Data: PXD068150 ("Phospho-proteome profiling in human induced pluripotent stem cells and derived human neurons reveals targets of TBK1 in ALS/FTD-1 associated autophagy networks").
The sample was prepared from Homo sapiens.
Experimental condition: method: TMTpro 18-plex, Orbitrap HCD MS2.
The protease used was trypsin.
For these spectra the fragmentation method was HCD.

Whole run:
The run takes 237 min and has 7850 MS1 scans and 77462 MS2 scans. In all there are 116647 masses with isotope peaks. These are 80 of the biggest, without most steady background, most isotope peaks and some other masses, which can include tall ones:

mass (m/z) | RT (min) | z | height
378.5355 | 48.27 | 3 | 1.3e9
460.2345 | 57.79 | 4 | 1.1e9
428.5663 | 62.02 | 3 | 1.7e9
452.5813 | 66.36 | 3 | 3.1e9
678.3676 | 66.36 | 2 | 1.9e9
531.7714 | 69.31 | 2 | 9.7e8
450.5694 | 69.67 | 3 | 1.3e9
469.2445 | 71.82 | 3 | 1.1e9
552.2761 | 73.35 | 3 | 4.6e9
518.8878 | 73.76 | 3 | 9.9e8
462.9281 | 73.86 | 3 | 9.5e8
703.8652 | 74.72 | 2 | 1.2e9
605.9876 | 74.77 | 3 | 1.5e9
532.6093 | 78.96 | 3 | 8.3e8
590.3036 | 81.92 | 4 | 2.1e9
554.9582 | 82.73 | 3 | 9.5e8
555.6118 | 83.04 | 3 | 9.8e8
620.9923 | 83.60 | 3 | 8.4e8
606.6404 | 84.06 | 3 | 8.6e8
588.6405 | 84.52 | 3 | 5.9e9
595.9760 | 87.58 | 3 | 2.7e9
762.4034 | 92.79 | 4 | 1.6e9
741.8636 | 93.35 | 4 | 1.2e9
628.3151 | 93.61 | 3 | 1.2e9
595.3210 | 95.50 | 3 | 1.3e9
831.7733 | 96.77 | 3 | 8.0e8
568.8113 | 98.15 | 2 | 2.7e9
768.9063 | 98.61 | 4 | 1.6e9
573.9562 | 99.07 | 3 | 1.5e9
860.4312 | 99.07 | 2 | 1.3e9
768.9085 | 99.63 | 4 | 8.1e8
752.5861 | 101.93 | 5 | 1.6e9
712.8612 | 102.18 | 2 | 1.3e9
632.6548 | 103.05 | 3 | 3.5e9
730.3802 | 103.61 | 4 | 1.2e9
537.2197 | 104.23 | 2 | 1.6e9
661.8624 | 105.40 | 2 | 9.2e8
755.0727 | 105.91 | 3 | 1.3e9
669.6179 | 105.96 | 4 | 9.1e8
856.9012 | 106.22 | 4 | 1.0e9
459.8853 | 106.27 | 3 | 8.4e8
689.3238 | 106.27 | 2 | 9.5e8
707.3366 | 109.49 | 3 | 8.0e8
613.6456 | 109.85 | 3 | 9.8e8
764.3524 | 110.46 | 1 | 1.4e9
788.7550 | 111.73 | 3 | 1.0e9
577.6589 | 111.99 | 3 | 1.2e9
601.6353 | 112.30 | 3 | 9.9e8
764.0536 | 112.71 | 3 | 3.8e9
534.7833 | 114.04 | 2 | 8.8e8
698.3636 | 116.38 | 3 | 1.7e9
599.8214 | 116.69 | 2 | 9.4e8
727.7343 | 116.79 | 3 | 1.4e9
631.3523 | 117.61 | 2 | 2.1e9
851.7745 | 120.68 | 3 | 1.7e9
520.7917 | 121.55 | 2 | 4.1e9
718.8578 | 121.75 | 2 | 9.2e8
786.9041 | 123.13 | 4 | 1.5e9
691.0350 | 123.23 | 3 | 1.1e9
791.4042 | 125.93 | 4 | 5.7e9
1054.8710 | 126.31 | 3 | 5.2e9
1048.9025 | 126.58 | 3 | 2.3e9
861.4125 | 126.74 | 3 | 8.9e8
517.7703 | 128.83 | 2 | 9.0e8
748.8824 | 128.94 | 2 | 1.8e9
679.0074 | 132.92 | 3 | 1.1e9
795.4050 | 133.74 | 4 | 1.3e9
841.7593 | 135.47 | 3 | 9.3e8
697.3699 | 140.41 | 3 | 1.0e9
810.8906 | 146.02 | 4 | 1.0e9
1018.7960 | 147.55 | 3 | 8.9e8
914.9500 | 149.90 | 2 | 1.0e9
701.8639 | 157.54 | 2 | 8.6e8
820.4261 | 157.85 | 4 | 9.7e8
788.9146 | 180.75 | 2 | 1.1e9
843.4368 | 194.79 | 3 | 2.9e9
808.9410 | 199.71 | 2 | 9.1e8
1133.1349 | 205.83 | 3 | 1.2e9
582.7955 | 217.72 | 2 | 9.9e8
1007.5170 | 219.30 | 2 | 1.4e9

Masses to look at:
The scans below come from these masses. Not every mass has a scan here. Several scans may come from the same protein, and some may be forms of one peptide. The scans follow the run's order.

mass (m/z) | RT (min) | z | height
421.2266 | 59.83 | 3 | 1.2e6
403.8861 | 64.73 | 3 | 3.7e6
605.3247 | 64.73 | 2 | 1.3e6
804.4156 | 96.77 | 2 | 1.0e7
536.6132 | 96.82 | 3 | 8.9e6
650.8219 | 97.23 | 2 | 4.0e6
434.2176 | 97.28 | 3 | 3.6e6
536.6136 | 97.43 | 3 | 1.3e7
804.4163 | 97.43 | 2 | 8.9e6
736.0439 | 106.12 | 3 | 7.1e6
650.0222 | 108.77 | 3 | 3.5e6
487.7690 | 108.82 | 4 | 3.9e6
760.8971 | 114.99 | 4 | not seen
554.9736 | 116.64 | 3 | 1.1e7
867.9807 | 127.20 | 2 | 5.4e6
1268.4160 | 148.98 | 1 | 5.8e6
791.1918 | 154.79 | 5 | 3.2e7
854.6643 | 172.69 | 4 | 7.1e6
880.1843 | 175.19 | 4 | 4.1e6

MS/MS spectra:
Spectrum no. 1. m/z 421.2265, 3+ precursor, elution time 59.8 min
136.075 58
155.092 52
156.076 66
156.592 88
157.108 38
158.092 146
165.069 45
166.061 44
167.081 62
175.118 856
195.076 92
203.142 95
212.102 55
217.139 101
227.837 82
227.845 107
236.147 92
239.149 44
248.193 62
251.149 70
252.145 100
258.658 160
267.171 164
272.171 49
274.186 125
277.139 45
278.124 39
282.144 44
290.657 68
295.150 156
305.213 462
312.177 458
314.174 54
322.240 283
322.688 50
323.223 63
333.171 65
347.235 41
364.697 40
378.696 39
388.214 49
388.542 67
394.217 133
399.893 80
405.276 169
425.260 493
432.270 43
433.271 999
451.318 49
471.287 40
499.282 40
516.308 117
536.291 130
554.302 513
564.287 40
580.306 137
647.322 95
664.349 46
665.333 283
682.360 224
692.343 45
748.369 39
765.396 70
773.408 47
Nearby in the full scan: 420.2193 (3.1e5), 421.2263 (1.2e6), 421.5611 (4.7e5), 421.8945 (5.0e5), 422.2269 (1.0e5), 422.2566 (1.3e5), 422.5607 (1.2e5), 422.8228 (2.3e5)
Shortlist:
- (tmtpro)-QM(ox)QEIHR, 0.99
Peak identities: 433.271 b1, 175.118 y1, 554.302 y4, 425.260 y3, 305.213 intact tag, 312.177 y2, 665.333 y5-NH3, 682.360 y5, 405.276 a1, 295.150 y2-NH3, 158.092 y1-NH3, 580.306 b2, 536.291 y4-H2O, 516.308 b2-CH4SO, 156.592 y2++, 399.893 precursor-CH4SO+++, 251.149 int IH, 765.396 y6-CH4SO, 333.171 y5-NH3++, 773.408 b4-CH4SO, 664.349 y5-H2O, 157.108 y1-H2O

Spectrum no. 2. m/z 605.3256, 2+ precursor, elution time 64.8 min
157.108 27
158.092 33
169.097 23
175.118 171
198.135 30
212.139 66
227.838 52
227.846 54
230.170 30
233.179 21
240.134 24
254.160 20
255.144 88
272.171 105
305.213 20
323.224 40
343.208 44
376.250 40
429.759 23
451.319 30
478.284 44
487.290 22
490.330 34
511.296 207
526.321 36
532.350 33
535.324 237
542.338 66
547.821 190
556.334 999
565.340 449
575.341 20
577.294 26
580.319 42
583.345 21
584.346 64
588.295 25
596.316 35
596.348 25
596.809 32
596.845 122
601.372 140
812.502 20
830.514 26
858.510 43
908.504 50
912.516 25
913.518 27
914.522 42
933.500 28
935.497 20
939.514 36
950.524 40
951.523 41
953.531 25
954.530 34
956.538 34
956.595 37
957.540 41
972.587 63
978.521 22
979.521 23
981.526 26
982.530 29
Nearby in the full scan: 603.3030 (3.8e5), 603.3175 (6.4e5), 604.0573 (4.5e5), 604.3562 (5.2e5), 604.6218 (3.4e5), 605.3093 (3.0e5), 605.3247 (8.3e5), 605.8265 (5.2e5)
Shortlist:
- (tmtpro)-ARS(ph)PAAPR, 0.99
Peak identities: 556.334 precursor-H3PO4++, 511.296 y5, 175.118 y1, 601.372 b3-H3PO4, 272.171 y2, 255.144 y2-NH3, 343.208 y3, 580.319 y6-H3PO4, 376.250 b1, 596.316 precursor-H2O++, 532.350 b2, 158.092 y1-NH3, 596.809 precursor-NH3++, 157.108 y1-H2O, 240.134 int PAA, 169.097 int PA, 254.160 y2-H2O, 305.213 intact tag

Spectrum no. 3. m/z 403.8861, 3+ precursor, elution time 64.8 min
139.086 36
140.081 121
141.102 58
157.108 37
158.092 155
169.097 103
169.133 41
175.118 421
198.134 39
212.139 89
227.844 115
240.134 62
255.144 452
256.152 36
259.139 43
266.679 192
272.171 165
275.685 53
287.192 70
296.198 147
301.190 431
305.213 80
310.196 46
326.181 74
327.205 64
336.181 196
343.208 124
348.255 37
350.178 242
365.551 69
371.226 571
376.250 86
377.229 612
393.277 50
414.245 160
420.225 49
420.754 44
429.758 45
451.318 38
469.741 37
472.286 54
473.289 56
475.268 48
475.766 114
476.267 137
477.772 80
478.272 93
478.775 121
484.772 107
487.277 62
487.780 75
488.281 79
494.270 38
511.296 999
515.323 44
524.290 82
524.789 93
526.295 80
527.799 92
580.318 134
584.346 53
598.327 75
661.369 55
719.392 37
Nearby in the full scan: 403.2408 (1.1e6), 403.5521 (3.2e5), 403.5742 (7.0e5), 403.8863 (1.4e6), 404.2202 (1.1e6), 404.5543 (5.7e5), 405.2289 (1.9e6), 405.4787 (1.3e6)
Same neutral mass as scan 2, in a different charge state and at about the same time. Recurring here: that scan's b1, y1, y2, y3 and y5.
Shortlist:
- (tmtpro)-ARS(ph)PAAPR, 0.99
Peak identities: 511.296 y5, 371.226 precursor-H3PO4+++, 255.144 y2-NH3, 301.190 b3-H3PO4++, 175.118 y1, 350.178 b3++, 266.679 b2++, 272.171 y2, 414.245 y4, 158.092 y1-NH3, 580.318 y6-H3PO4, 343.208 y3, 169.097 int PA, 376.250 b1, 305.213 intact tag, 326.181 y3-NH3, 240.134 int PAA, 141.102 int PA-CO, 515.323 b2-NH3, 420.754 b6-H3PO4++, 494.270 y5-NH3, 157.108 y1-H2O, 469.741 b6++, 348.255 a1, 256.152 y5++

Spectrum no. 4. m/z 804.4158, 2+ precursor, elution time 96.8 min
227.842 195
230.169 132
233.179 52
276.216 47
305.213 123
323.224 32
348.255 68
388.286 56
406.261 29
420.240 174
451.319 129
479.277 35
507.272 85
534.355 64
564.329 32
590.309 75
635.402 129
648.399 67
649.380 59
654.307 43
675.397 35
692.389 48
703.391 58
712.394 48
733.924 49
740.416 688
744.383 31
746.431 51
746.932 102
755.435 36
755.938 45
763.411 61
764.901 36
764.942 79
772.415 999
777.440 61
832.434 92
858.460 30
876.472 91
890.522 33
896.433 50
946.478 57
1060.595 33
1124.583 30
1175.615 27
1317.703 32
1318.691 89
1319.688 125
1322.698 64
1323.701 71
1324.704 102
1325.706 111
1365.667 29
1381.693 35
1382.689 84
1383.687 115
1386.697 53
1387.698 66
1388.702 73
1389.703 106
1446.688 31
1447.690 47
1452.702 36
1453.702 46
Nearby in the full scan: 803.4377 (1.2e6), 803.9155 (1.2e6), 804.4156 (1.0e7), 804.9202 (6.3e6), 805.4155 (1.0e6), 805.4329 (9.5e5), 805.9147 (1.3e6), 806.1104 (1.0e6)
Shortlist:
- (tmtpro)-DSM(ox)IENM(ox)K(tmtpro), 0.90
Peak identities: 772.415 precursor-CH4SO++, 420.240 b1, 451.319 y1, 305.213 intact tag, 832.434 b5-CH4SO, 507.272 b2, 590.309 b3-CH4SO, 648.399 y3-CH4SO, 534.355 y2-CH4SO, 777.440 y4-CH4SO, 703.391 b4-CH4SO, 946.478 b6-CH4SO, 896.433 b5, 712.394 y3, 654.307 b3, 479.277 a2, 890.522 y5-CH4SO, 1124.583 y7-CH4SO

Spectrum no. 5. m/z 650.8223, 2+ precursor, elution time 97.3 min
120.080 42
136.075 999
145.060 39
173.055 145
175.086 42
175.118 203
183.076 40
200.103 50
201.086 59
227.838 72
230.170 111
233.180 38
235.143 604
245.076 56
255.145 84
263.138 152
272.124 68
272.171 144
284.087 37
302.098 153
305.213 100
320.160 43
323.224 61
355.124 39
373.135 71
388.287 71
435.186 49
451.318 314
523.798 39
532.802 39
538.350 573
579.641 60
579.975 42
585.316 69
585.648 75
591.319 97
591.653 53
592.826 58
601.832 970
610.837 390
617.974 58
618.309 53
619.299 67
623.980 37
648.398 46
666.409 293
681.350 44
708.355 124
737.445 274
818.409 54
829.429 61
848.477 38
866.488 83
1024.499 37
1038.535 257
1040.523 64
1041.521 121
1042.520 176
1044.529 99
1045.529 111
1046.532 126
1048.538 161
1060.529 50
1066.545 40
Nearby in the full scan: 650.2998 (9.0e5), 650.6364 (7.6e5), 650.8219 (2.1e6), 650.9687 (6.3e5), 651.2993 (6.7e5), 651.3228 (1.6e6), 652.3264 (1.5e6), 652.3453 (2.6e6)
Shortlist:
- (tmtpro)-S(ph)GYSHLPR, 0.95
Peak identities: 136.075 imm(Y), 601.832 precursor-H3PO4++, 175.118 y1, 272.171 y2, 305.213 intact tag, 255.145 y2-NH3, 829.429 y7, 818.409 b5-H3PO4, 681.350 b4-H3PO4

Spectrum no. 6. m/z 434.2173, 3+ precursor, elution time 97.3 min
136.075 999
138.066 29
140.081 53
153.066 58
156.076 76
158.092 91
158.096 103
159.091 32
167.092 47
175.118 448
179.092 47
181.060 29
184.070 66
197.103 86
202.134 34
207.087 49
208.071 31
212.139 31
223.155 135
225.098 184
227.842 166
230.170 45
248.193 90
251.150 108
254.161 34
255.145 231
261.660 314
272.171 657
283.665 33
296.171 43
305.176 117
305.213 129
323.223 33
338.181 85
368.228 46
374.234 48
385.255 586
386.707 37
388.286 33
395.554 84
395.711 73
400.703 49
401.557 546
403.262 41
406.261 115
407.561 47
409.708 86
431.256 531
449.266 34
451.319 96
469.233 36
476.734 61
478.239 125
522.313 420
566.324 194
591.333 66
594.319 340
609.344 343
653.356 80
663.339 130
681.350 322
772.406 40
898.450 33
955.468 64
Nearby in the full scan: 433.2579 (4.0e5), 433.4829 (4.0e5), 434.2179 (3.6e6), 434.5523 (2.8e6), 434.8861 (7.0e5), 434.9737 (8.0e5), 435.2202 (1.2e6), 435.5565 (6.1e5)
Shortlist:
- (tmtpro)-S(ph)GYSHLPR, 0.99
Peak identities: 136.075 imm(Y), 272.171 y2, 385.255 y3, 401.557 precursor-H3PO4+++, 431.256 b2-H3PO4, 175.118 y1, 522.313 y4, 609.344 y5, 594.319 b3-H3PO4, 681.350 b4-H3PO4, 261.660 y4++, 255.145 y2-NH3, 225.098 int SH, 223.155 int HL-CO, 305.213 intact tag, 305.176 y5++, 251.150 int HL, 158.092 y1-NH3, 197.103 int SH-CO, 409.708 b5-H3PO4++, 338.181 int SHL, 591.333 y5-H2O, 207.087 int SH-H2O, 368.228 y3-NH3, 296.171 y5-H2O++, 772.406 y6, 386.707 y6++, 254.161 y2-H2O

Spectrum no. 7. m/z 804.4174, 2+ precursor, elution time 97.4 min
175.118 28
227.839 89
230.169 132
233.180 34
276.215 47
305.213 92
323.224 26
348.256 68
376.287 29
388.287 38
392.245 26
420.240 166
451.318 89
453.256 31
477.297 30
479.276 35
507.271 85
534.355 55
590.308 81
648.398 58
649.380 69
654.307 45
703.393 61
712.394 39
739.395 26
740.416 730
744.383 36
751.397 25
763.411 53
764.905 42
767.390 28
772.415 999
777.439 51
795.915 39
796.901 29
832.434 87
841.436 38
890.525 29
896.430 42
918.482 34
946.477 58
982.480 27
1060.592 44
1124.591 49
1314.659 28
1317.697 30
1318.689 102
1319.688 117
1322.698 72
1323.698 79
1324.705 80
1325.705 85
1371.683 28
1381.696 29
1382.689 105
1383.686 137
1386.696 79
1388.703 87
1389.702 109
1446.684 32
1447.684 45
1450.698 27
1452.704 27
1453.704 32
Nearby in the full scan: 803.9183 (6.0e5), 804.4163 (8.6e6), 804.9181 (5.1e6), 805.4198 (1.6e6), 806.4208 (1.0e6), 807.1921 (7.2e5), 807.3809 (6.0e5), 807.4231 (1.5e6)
The same precursor as scan 4. The peaks in common include that scan's b1, b2, b3, b5, y1 and y3.
Shortlist:
- (tmtpro)-DSM(ox)IENM(ox)K(tmtpro), 0.90
Peak identities: 772.415 precursor-CH4SO++, 420.240 b1, 305.213 intact tag, 451.318 y1, 832.434 b5-CH4SO, 507.271 b2, 590.308 b3-CH4SO, 703.393 b4-CH4SO, 648.398 y3-CH4SO, 946.477 b6-CH4SO, 534.355 y2-CH4SO, 777.439 y4-CH4SO, 1124.591 y7-CH4SO, 654.307 b3, 896.430 b5, 712.394 y3, 841.436 y4, 479.276 a2, 890.525 y5-CH4SO, 767.390 b4, 739.395 a4, 392.245 a1

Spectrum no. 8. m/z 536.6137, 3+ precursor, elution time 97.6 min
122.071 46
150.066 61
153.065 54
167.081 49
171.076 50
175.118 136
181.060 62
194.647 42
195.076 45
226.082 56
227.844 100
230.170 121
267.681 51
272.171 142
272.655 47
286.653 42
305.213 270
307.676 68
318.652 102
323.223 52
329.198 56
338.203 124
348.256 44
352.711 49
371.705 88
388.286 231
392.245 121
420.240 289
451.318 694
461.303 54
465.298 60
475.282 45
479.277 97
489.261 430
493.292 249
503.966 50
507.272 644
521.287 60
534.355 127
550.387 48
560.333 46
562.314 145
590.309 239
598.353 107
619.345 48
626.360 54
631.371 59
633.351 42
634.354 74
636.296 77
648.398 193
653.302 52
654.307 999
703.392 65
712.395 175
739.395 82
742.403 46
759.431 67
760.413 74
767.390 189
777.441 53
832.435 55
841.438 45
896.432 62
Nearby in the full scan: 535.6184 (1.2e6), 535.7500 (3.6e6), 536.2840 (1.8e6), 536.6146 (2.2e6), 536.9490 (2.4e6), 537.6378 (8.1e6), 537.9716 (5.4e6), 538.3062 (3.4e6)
Same neutral mass as scan 7, in a different charge state and at about the same time. Shared peaks include scan 7's b1, b2, b3, b4, b5, y1, y3 and y4.
Shortlist:
- (tmtpro)-DSM(ox)IENM(ox)K(tmtpro), 0.99
Peak identities: 654.307 b3, 451.318 y1, 507.272 b2, 489.261 b2-H2O, 420.240 b1, 305.213 intact tag, 590.309 b3-CH4SO, 648.398 y3-CH4SO, 767.390 b4, 712.395 y3, 534.355 y2-CH4SO, 392.245 a1, 598.353 y2, 479.277 a2, 739.395 a4, 636.296 b3-H2O, 703.392 b4-CH4SO, 896.432 b5, 832.435 b5-CH4SO, 777.441 y4-CH4SO, 841.438 y4

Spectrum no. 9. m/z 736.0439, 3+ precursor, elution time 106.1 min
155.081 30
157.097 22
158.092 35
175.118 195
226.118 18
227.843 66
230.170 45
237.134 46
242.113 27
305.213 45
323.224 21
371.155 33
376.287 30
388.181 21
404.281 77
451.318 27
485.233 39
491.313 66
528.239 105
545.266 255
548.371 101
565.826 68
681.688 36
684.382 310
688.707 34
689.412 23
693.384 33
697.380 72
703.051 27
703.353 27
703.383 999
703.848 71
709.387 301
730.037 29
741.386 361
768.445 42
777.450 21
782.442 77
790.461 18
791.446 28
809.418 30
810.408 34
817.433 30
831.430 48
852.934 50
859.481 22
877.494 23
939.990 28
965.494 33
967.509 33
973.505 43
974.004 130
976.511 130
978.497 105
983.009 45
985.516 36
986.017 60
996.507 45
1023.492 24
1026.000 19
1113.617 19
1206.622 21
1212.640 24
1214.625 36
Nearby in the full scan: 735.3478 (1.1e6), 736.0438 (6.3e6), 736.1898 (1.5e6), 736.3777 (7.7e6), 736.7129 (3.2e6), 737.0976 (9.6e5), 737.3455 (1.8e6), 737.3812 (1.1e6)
Shortlist:
- (tmtpro)-VSPTTSPRPAS(ph)PVPGSER, 0.98
Peak identities: 703.383 precursor-H3PO4+++, 741.386 y7, 684.382 b11-H3PO4++, 545.266 y5, 175.118 y1, 978.497 y10-H3PO4, 528.239 y5-NH3, 404.281 b1, 782.442 b13-H3PO4++, 565.826 b8++, 491.313 b2, 852.934 y17-H3PO4++, 831.430 b13++, 305.213 intact tag, 158.092 y1-NH3, 810.408 y8-H3PO4, 967.509 b17-H3PO4++, 371.155 int PGSE, 155.081 int PG, 376.287 a1, 809.418 y16-H3PO4++, 730.037 precursor-H2O+++, 242.113 int PGS, 877.494 b6, 689.412 b4, 859.481 b6-H2O, 1113.617 b8-NH3, 790.461 b5

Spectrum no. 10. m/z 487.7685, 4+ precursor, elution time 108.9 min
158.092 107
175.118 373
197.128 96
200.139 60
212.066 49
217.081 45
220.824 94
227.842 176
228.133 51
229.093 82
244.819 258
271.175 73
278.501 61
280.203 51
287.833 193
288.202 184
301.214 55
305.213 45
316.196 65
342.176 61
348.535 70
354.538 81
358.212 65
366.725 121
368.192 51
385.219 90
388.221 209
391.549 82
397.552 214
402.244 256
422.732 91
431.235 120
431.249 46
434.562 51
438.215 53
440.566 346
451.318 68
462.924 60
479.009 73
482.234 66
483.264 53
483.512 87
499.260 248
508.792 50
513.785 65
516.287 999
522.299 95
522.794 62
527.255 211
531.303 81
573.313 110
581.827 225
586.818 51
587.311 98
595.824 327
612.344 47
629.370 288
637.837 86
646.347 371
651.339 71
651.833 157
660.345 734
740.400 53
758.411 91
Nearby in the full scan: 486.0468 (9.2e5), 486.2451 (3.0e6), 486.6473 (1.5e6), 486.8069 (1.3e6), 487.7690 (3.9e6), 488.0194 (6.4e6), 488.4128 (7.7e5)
Shortlist:
- (tmtpro)-RRDELSEEINNLR, 0.99
Peak identities: 516.287 y4, 660.345 b8++, 175.118 y1, 440.566 b8+++, 595.824 b7++, 629.370 y5, 244.819 b3+++, 402.244 y3, 499.260 y4-NH3, 397.552 b7+++, 287.833 b4+++, 288.202 y2, 651.833 b8-NH3++, 366.725 b3++, 158.092 y1-NH3, 587.311 b7-NH3++, 522.299 b6-H2O++, 758.411 y6, 422.732 b4-NH3++, 385.219 y3-NH3, 483.512 precursor-NH3++++, 229.093 int NN, 354.538 b6+++, 531.303 b6++, 271.175 y2-NH3, 651.339 b8-H2O++, 358.212 b3-NH3++, 522.794 b6-NH3++, 342.176 int INN, 200.139 int IN-CO, 740.400 y6-H2O, 483.264 precursor-H2O++++, 228.133 int IN, 586.818 b7-H2O++, 612.344 y5-NH3, 431.249 b4++, 217.081 int SE, 305.213 intact tag

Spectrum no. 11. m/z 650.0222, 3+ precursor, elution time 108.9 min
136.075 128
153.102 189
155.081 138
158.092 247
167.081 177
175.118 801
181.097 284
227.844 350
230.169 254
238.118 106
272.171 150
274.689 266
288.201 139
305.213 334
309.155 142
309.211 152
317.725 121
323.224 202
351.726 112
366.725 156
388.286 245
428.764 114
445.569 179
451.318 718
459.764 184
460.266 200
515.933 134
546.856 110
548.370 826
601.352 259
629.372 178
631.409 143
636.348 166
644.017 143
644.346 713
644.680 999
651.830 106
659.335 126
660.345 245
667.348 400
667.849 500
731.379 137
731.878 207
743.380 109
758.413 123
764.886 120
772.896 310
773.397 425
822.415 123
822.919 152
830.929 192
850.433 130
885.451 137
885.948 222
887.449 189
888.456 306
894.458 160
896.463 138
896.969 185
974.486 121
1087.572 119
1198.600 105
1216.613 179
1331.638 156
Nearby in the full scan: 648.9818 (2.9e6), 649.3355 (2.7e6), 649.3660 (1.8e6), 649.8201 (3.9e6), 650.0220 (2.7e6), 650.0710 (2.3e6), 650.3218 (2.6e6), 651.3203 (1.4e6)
The same neutral mass as scan 10, at another charge and at about the same time. The peaks in common include scan 10's b3++, b8++, y1, y2, y5 and y6.
Shortlist:
- (tmtpro)-RRDELSEEINNLR, 0.99
Peak identities: 644.680 precursor-NH3+++ isotope, 175.118 y1, 644.346 precursor-NH3+++, 305.213 intact tag, 158.092 y1-NH3, 660.345 b8++, 830.929 b11++, 887.449 y7, 1216.613 y10, 629.372 y5, 366.725 b3++, 1331.638 y11, 822.919 b11-NH3++ isotope, 309.211 b2++, 644.017 precursor-H2O+++, 288.201 y2, 758.413 y6, 822.415 b11-NH3++, 974.486 y8, 1087.572 y9, 651.830 b8-NH3++, 1198.600 y10-H2O

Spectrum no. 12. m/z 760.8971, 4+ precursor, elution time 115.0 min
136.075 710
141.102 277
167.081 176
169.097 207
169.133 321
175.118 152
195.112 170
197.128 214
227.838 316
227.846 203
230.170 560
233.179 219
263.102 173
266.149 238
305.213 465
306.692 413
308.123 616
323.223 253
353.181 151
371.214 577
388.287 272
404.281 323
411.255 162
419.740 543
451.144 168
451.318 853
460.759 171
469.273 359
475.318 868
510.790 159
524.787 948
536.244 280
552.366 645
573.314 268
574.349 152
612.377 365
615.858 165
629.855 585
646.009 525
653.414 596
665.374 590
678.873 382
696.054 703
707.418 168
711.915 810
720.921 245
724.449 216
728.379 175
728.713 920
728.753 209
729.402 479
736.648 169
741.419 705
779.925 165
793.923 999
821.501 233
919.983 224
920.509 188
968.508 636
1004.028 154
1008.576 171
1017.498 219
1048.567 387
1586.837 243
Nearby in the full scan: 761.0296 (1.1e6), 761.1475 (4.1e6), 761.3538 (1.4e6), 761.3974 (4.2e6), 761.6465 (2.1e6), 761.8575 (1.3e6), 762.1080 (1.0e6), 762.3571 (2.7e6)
Shortlist:
- (tmtpro)-RATASEQPLAQEPPASGGS(ph)PATTK(tmtpro), 0.70
- (tmtpro)-RATASEQPLAQEPPAS(ph)GGSPATTK(tmtpro), 0.30
These differ only in where the modification sits.
Peak identities (best match): 793.923 b12++, 524.787 b7++, 451.318 y1, 552.366 y2, 653.414 y3, 665.374 b10++, 629.855 b9++, 729.402 b11++, 305.213 intact tag, 1048.567 b7, 678.873 y12-H3PO4++, 573.314 b8++, 1586.837 b12, 266.149 int PPA, 821.501 y5, 724.449 y4, 920.509 b6, 460.759 b6++, 707.418 y4-NH3, 411.255 y5++, 353.181 int PPAS

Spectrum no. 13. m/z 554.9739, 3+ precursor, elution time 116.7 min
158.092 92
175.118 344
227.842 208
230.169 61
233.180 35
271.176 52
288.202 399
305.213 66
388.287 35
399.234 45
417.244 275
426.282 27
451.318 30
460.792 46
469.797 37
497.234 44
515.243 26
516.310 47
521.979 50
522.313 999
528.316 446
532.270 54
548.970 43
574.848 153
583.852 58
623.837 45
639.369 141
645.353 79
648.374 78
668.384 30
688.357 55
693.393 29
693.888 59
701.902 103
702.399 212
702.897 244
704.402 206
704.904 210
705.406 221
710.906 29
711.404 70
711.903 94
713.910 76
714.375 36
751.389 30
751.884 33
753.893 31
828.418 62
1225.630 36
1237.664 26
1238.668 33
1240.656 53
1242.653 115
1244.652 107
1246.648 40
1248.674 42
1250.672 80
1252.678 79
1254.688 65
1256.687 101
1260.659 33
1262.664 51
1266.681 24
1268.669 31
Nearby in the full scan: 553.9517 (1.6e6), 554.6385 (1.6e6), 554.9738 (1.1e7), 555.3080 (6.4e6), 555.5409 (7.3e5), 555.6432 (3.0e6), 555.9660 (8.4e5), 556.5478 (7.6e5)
Shortlist:
- (tmtpro)-K(tmtpro)NS(ph)LDELR, 0.99
Peak identities: 522.313 precursor-H3PO4+++, 288.202 y2, 175.118 y1, 417.244 y3, 574.848 b5-H3PO4++, 639.369 b6-H3PO4++, 158.092 y1-NH3, 645.353 y5, 305.213 intact tag, 828.418 y7-H3PO4, 688.357 b6++, 532.270 y4, 271.176 y2-NH3, 460.792 b3-H3PO4++, 623.837 b5++, 399.234 y3-H2O, 548.970 precursor-H2O+++, 714.375 y6-H3PO4, 426.282 b2++, 515.243 y4-NH3

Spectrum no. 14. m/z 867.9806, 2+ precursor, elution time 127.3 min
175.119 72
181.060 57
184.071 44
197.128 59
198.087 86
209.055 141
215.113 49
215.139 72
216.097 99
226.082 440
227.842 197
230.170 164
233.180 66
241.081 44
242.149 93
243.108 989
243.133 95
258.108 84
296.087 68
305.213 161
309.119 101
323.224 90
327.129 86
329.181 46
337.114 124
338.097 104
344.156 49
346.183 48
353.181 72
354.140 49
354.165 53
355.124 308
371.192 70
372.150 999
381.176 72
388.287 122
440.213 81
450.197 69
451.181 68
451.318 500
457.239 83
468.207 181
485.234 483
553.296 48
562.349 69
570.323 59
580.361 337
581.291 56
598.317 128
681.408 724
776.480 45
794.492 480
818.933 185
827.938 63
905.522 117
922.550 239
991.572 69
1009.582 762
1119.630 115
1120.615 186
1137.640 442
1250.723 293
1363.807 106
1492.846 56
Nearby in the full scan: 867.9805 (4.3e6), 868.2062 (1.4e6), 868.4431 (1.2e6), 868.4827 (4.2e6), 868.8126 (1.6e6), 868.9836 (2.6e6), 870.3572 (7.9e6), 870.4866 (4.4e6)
Shortlist:
- NQELLQSQLTEK(tmtpro), 0.99
Peak identities: 372.150 b3, 243.108 b2, 1009.582 y6, 681.408 y3, 451.318 y1, 485.234 b4, 794.492 y4, 1137.640 y7, 226.082 b2-NH3, 580.361 y2, 355.124 b3-NH3, 1250.723 y8, 922.550 y5, 1120.615 y7-NH3, 468.207 b4-NH3, 305.213 intact tag, 598.317 b5, 905.522 y5-NH3, 1119.630 y7-H2O, 1363.807 y9, 216.097 int QS, 243.133 int EL, 242.149 int LQ, 198.087 int QS-H2O, 258.108 int QE, 457.239 a4, 215.139 int LT, 353.181 int QEL-H2O, 371.192 int QEL, 562.349 y2-H2O, 991.572 y6-H2O, 570.323 a5, 197.128 int LT-H2O, 581.291 b5-NH3, 1492.846 y10, 344.156 a3, 215.113 a2, 354.140 b3-H2O, 329.181 int LQS, 776.480 y4-H2O

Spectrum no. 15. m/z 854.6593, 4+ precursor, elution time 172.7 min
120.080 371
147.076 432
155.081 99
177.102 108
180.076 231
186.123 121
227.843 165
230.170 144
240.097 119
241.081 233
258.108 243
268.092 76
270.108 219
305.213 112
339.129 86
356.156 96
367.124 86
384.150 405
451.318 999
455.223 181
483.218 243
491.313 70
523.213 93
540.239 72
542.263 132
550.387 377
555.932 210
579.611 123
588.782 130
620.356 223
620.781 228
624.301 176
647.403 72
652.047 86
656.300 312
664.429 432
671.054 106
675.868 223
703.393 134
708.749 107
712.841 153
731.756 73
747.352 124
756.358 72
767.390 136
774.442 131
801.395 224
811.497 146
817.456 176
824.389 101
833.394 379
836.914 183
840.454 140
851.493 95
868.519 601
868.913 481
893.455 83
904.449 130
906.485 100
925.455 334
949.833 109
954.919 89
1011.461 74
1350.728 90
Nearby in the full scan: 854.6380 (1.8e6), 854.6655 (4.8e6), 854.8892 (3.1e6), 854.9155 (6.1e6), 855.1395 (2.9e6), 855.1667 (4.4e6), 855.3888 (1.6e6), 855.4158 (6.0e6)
Shortlist: not identified

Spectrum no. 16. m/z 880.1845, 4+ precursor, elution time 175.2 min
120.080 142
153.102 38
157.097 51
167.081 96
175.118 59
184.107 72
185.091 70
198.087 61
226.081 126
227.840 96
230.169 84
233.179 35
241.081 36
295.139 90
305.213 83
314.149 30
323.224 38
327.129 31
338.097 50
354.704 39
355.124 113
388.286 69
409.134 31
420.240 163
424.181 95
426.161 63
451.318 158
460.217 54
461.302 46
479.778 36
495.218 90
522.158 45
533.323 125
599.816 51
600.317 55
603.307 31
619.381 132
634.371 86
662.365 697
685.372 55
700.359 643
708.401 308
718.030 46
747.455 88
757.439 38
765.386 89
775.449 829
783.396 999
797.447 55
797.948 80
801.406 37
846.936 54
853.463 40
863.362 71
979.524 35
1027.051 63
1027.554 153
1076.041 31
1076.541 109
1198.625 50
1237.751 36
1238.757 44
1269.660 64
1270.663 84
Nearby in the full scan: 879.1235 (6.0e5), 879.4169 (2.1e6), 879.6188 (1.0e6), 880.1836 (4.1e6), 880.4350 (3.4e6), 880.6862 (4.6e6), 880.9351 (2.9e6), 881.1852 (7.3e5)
Shortlist:
- (tmtpro)-DLELPS(ph)QEAPSFQGTES(ph)PK(tmtpro)PC(cam)K(tmtpro), 0.70
- (tmtpro)-DLELPS(ph)QEAPSFQGT(ph)ESPK(tmtpro)PC(cam)K(tmtpro), 0.15
- another sequence or form, 0.15
These differ only in where the modification sits.
Peak identities (best match): 775.449 b4, 662.365 b3, 708.401 y3, 420.240 b1, 451.318 y1, 1027.554 y13-H3PO4++ isotope, 120.080 imm(F), 619.381 y5++, 533.323 b2, 747.455 a4, 634.371 a3, 1270.663 b9-H3PO4 isotope, 305.213 intact tag, 797.948 y9-H3PO4++ isotope, 1269.660 b9-H3PO4, 1027.051 y13-H3PO4++, 797.447 y9-H3PO4++, 460.217 int PSFQ, 1198.625 b8-H3PO4, 522.158 int PS(ph)QE, 1238.757 y5 isotope, 354.704 y3++, 757.439 b4-H2O, 1237.751 y5, 1076.041 y13++

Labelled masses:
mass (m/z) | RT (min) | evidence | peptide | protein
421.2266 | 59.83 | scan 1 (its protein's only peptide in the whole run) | (tmtpro)-QM(ox)QEIHR | KLHL11 (rests on one peptide)
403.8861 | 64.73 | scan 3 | (tmtpro)-ARS(ph)PAAPR | GAS2L1
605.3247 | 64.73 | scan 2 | (tmtpro)-ARS(ph)PAAPR | GAS2L1
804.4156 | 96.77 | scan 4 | (tmtpro)-DSM(ox)IENM(ox)K(tmtpro) | USO1
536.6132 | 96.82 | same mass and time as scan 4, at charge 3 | (tmtpro)-DSM(ox)IENM(ox)K(tmtpro) | USO1
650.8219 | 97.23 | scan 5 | (tmtpro)-S(ph)GYSHLPR | RHBDF2
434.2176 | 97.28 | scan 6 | (tmtpro)-S(ph)GYSHLPR | RHBDF2
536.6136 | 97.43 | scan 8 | (tmtpro)-DSM(ox)IENM(ox)K(tmtpro) | USO1
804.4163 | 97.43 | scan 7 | (tmtpro)-DSM(ox)IENM(ox)K(tmtpro) | USO1
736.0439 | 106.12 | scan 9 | (tmtpro)-VSPTTSPRPAS(ph)PVPGSER | GAS2L1
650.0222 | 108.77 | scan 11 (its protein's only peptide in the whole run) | (tmtpro)-RRDELSEEINNLR | PEG10 (rests on one peptide)
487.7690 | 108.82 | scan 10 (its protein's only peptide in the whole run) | (tmtpro)-RRDELSEEINNLR | PEG10 (rests on one peptide)
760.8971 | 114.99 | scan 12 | (tmtpro)-RATASEQPLAQEPPASGGS(ph)PATTK(tmtpro) (site uncertain) | LAD1
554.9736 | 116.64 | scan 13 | (tmtpro)-K(tmtpro)NS(ph)LDELR | CD2AP
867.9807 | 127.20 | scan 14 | NQELLQSQLTEK(tmtpro) | USO1
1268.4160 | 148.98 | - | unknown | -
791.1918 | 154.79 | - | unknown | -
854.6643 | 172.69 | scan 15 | unknown | -
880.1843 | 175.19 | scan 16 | (tmtpro)-DLELPS(ph)QEAPSFQGTES(ph)PK(tmtpro)PC(cam)K(tmtpro) (site uncertain) | RHBDF2

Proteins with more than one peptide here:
- Scans 2, 3 and 9: 2 peptides of GAS2-like protein 1 (GAS2L1, Q99501). These scans cover residues 296-313 and 477-484 of its 681 residues.
- Scans 4, 7, 8 and 14: 2 peptides of General vesicular transport factor p115 (USO1, O60763). These scans cover residues 745-764 of its 962 residues.
- Scans 5, 6 and 16: 2 peptides of Inactive rhomboid protein 2 (RHBDF2, Q6PJF5). These scans cover residues 161-182 and 227-234 of its 856 residues.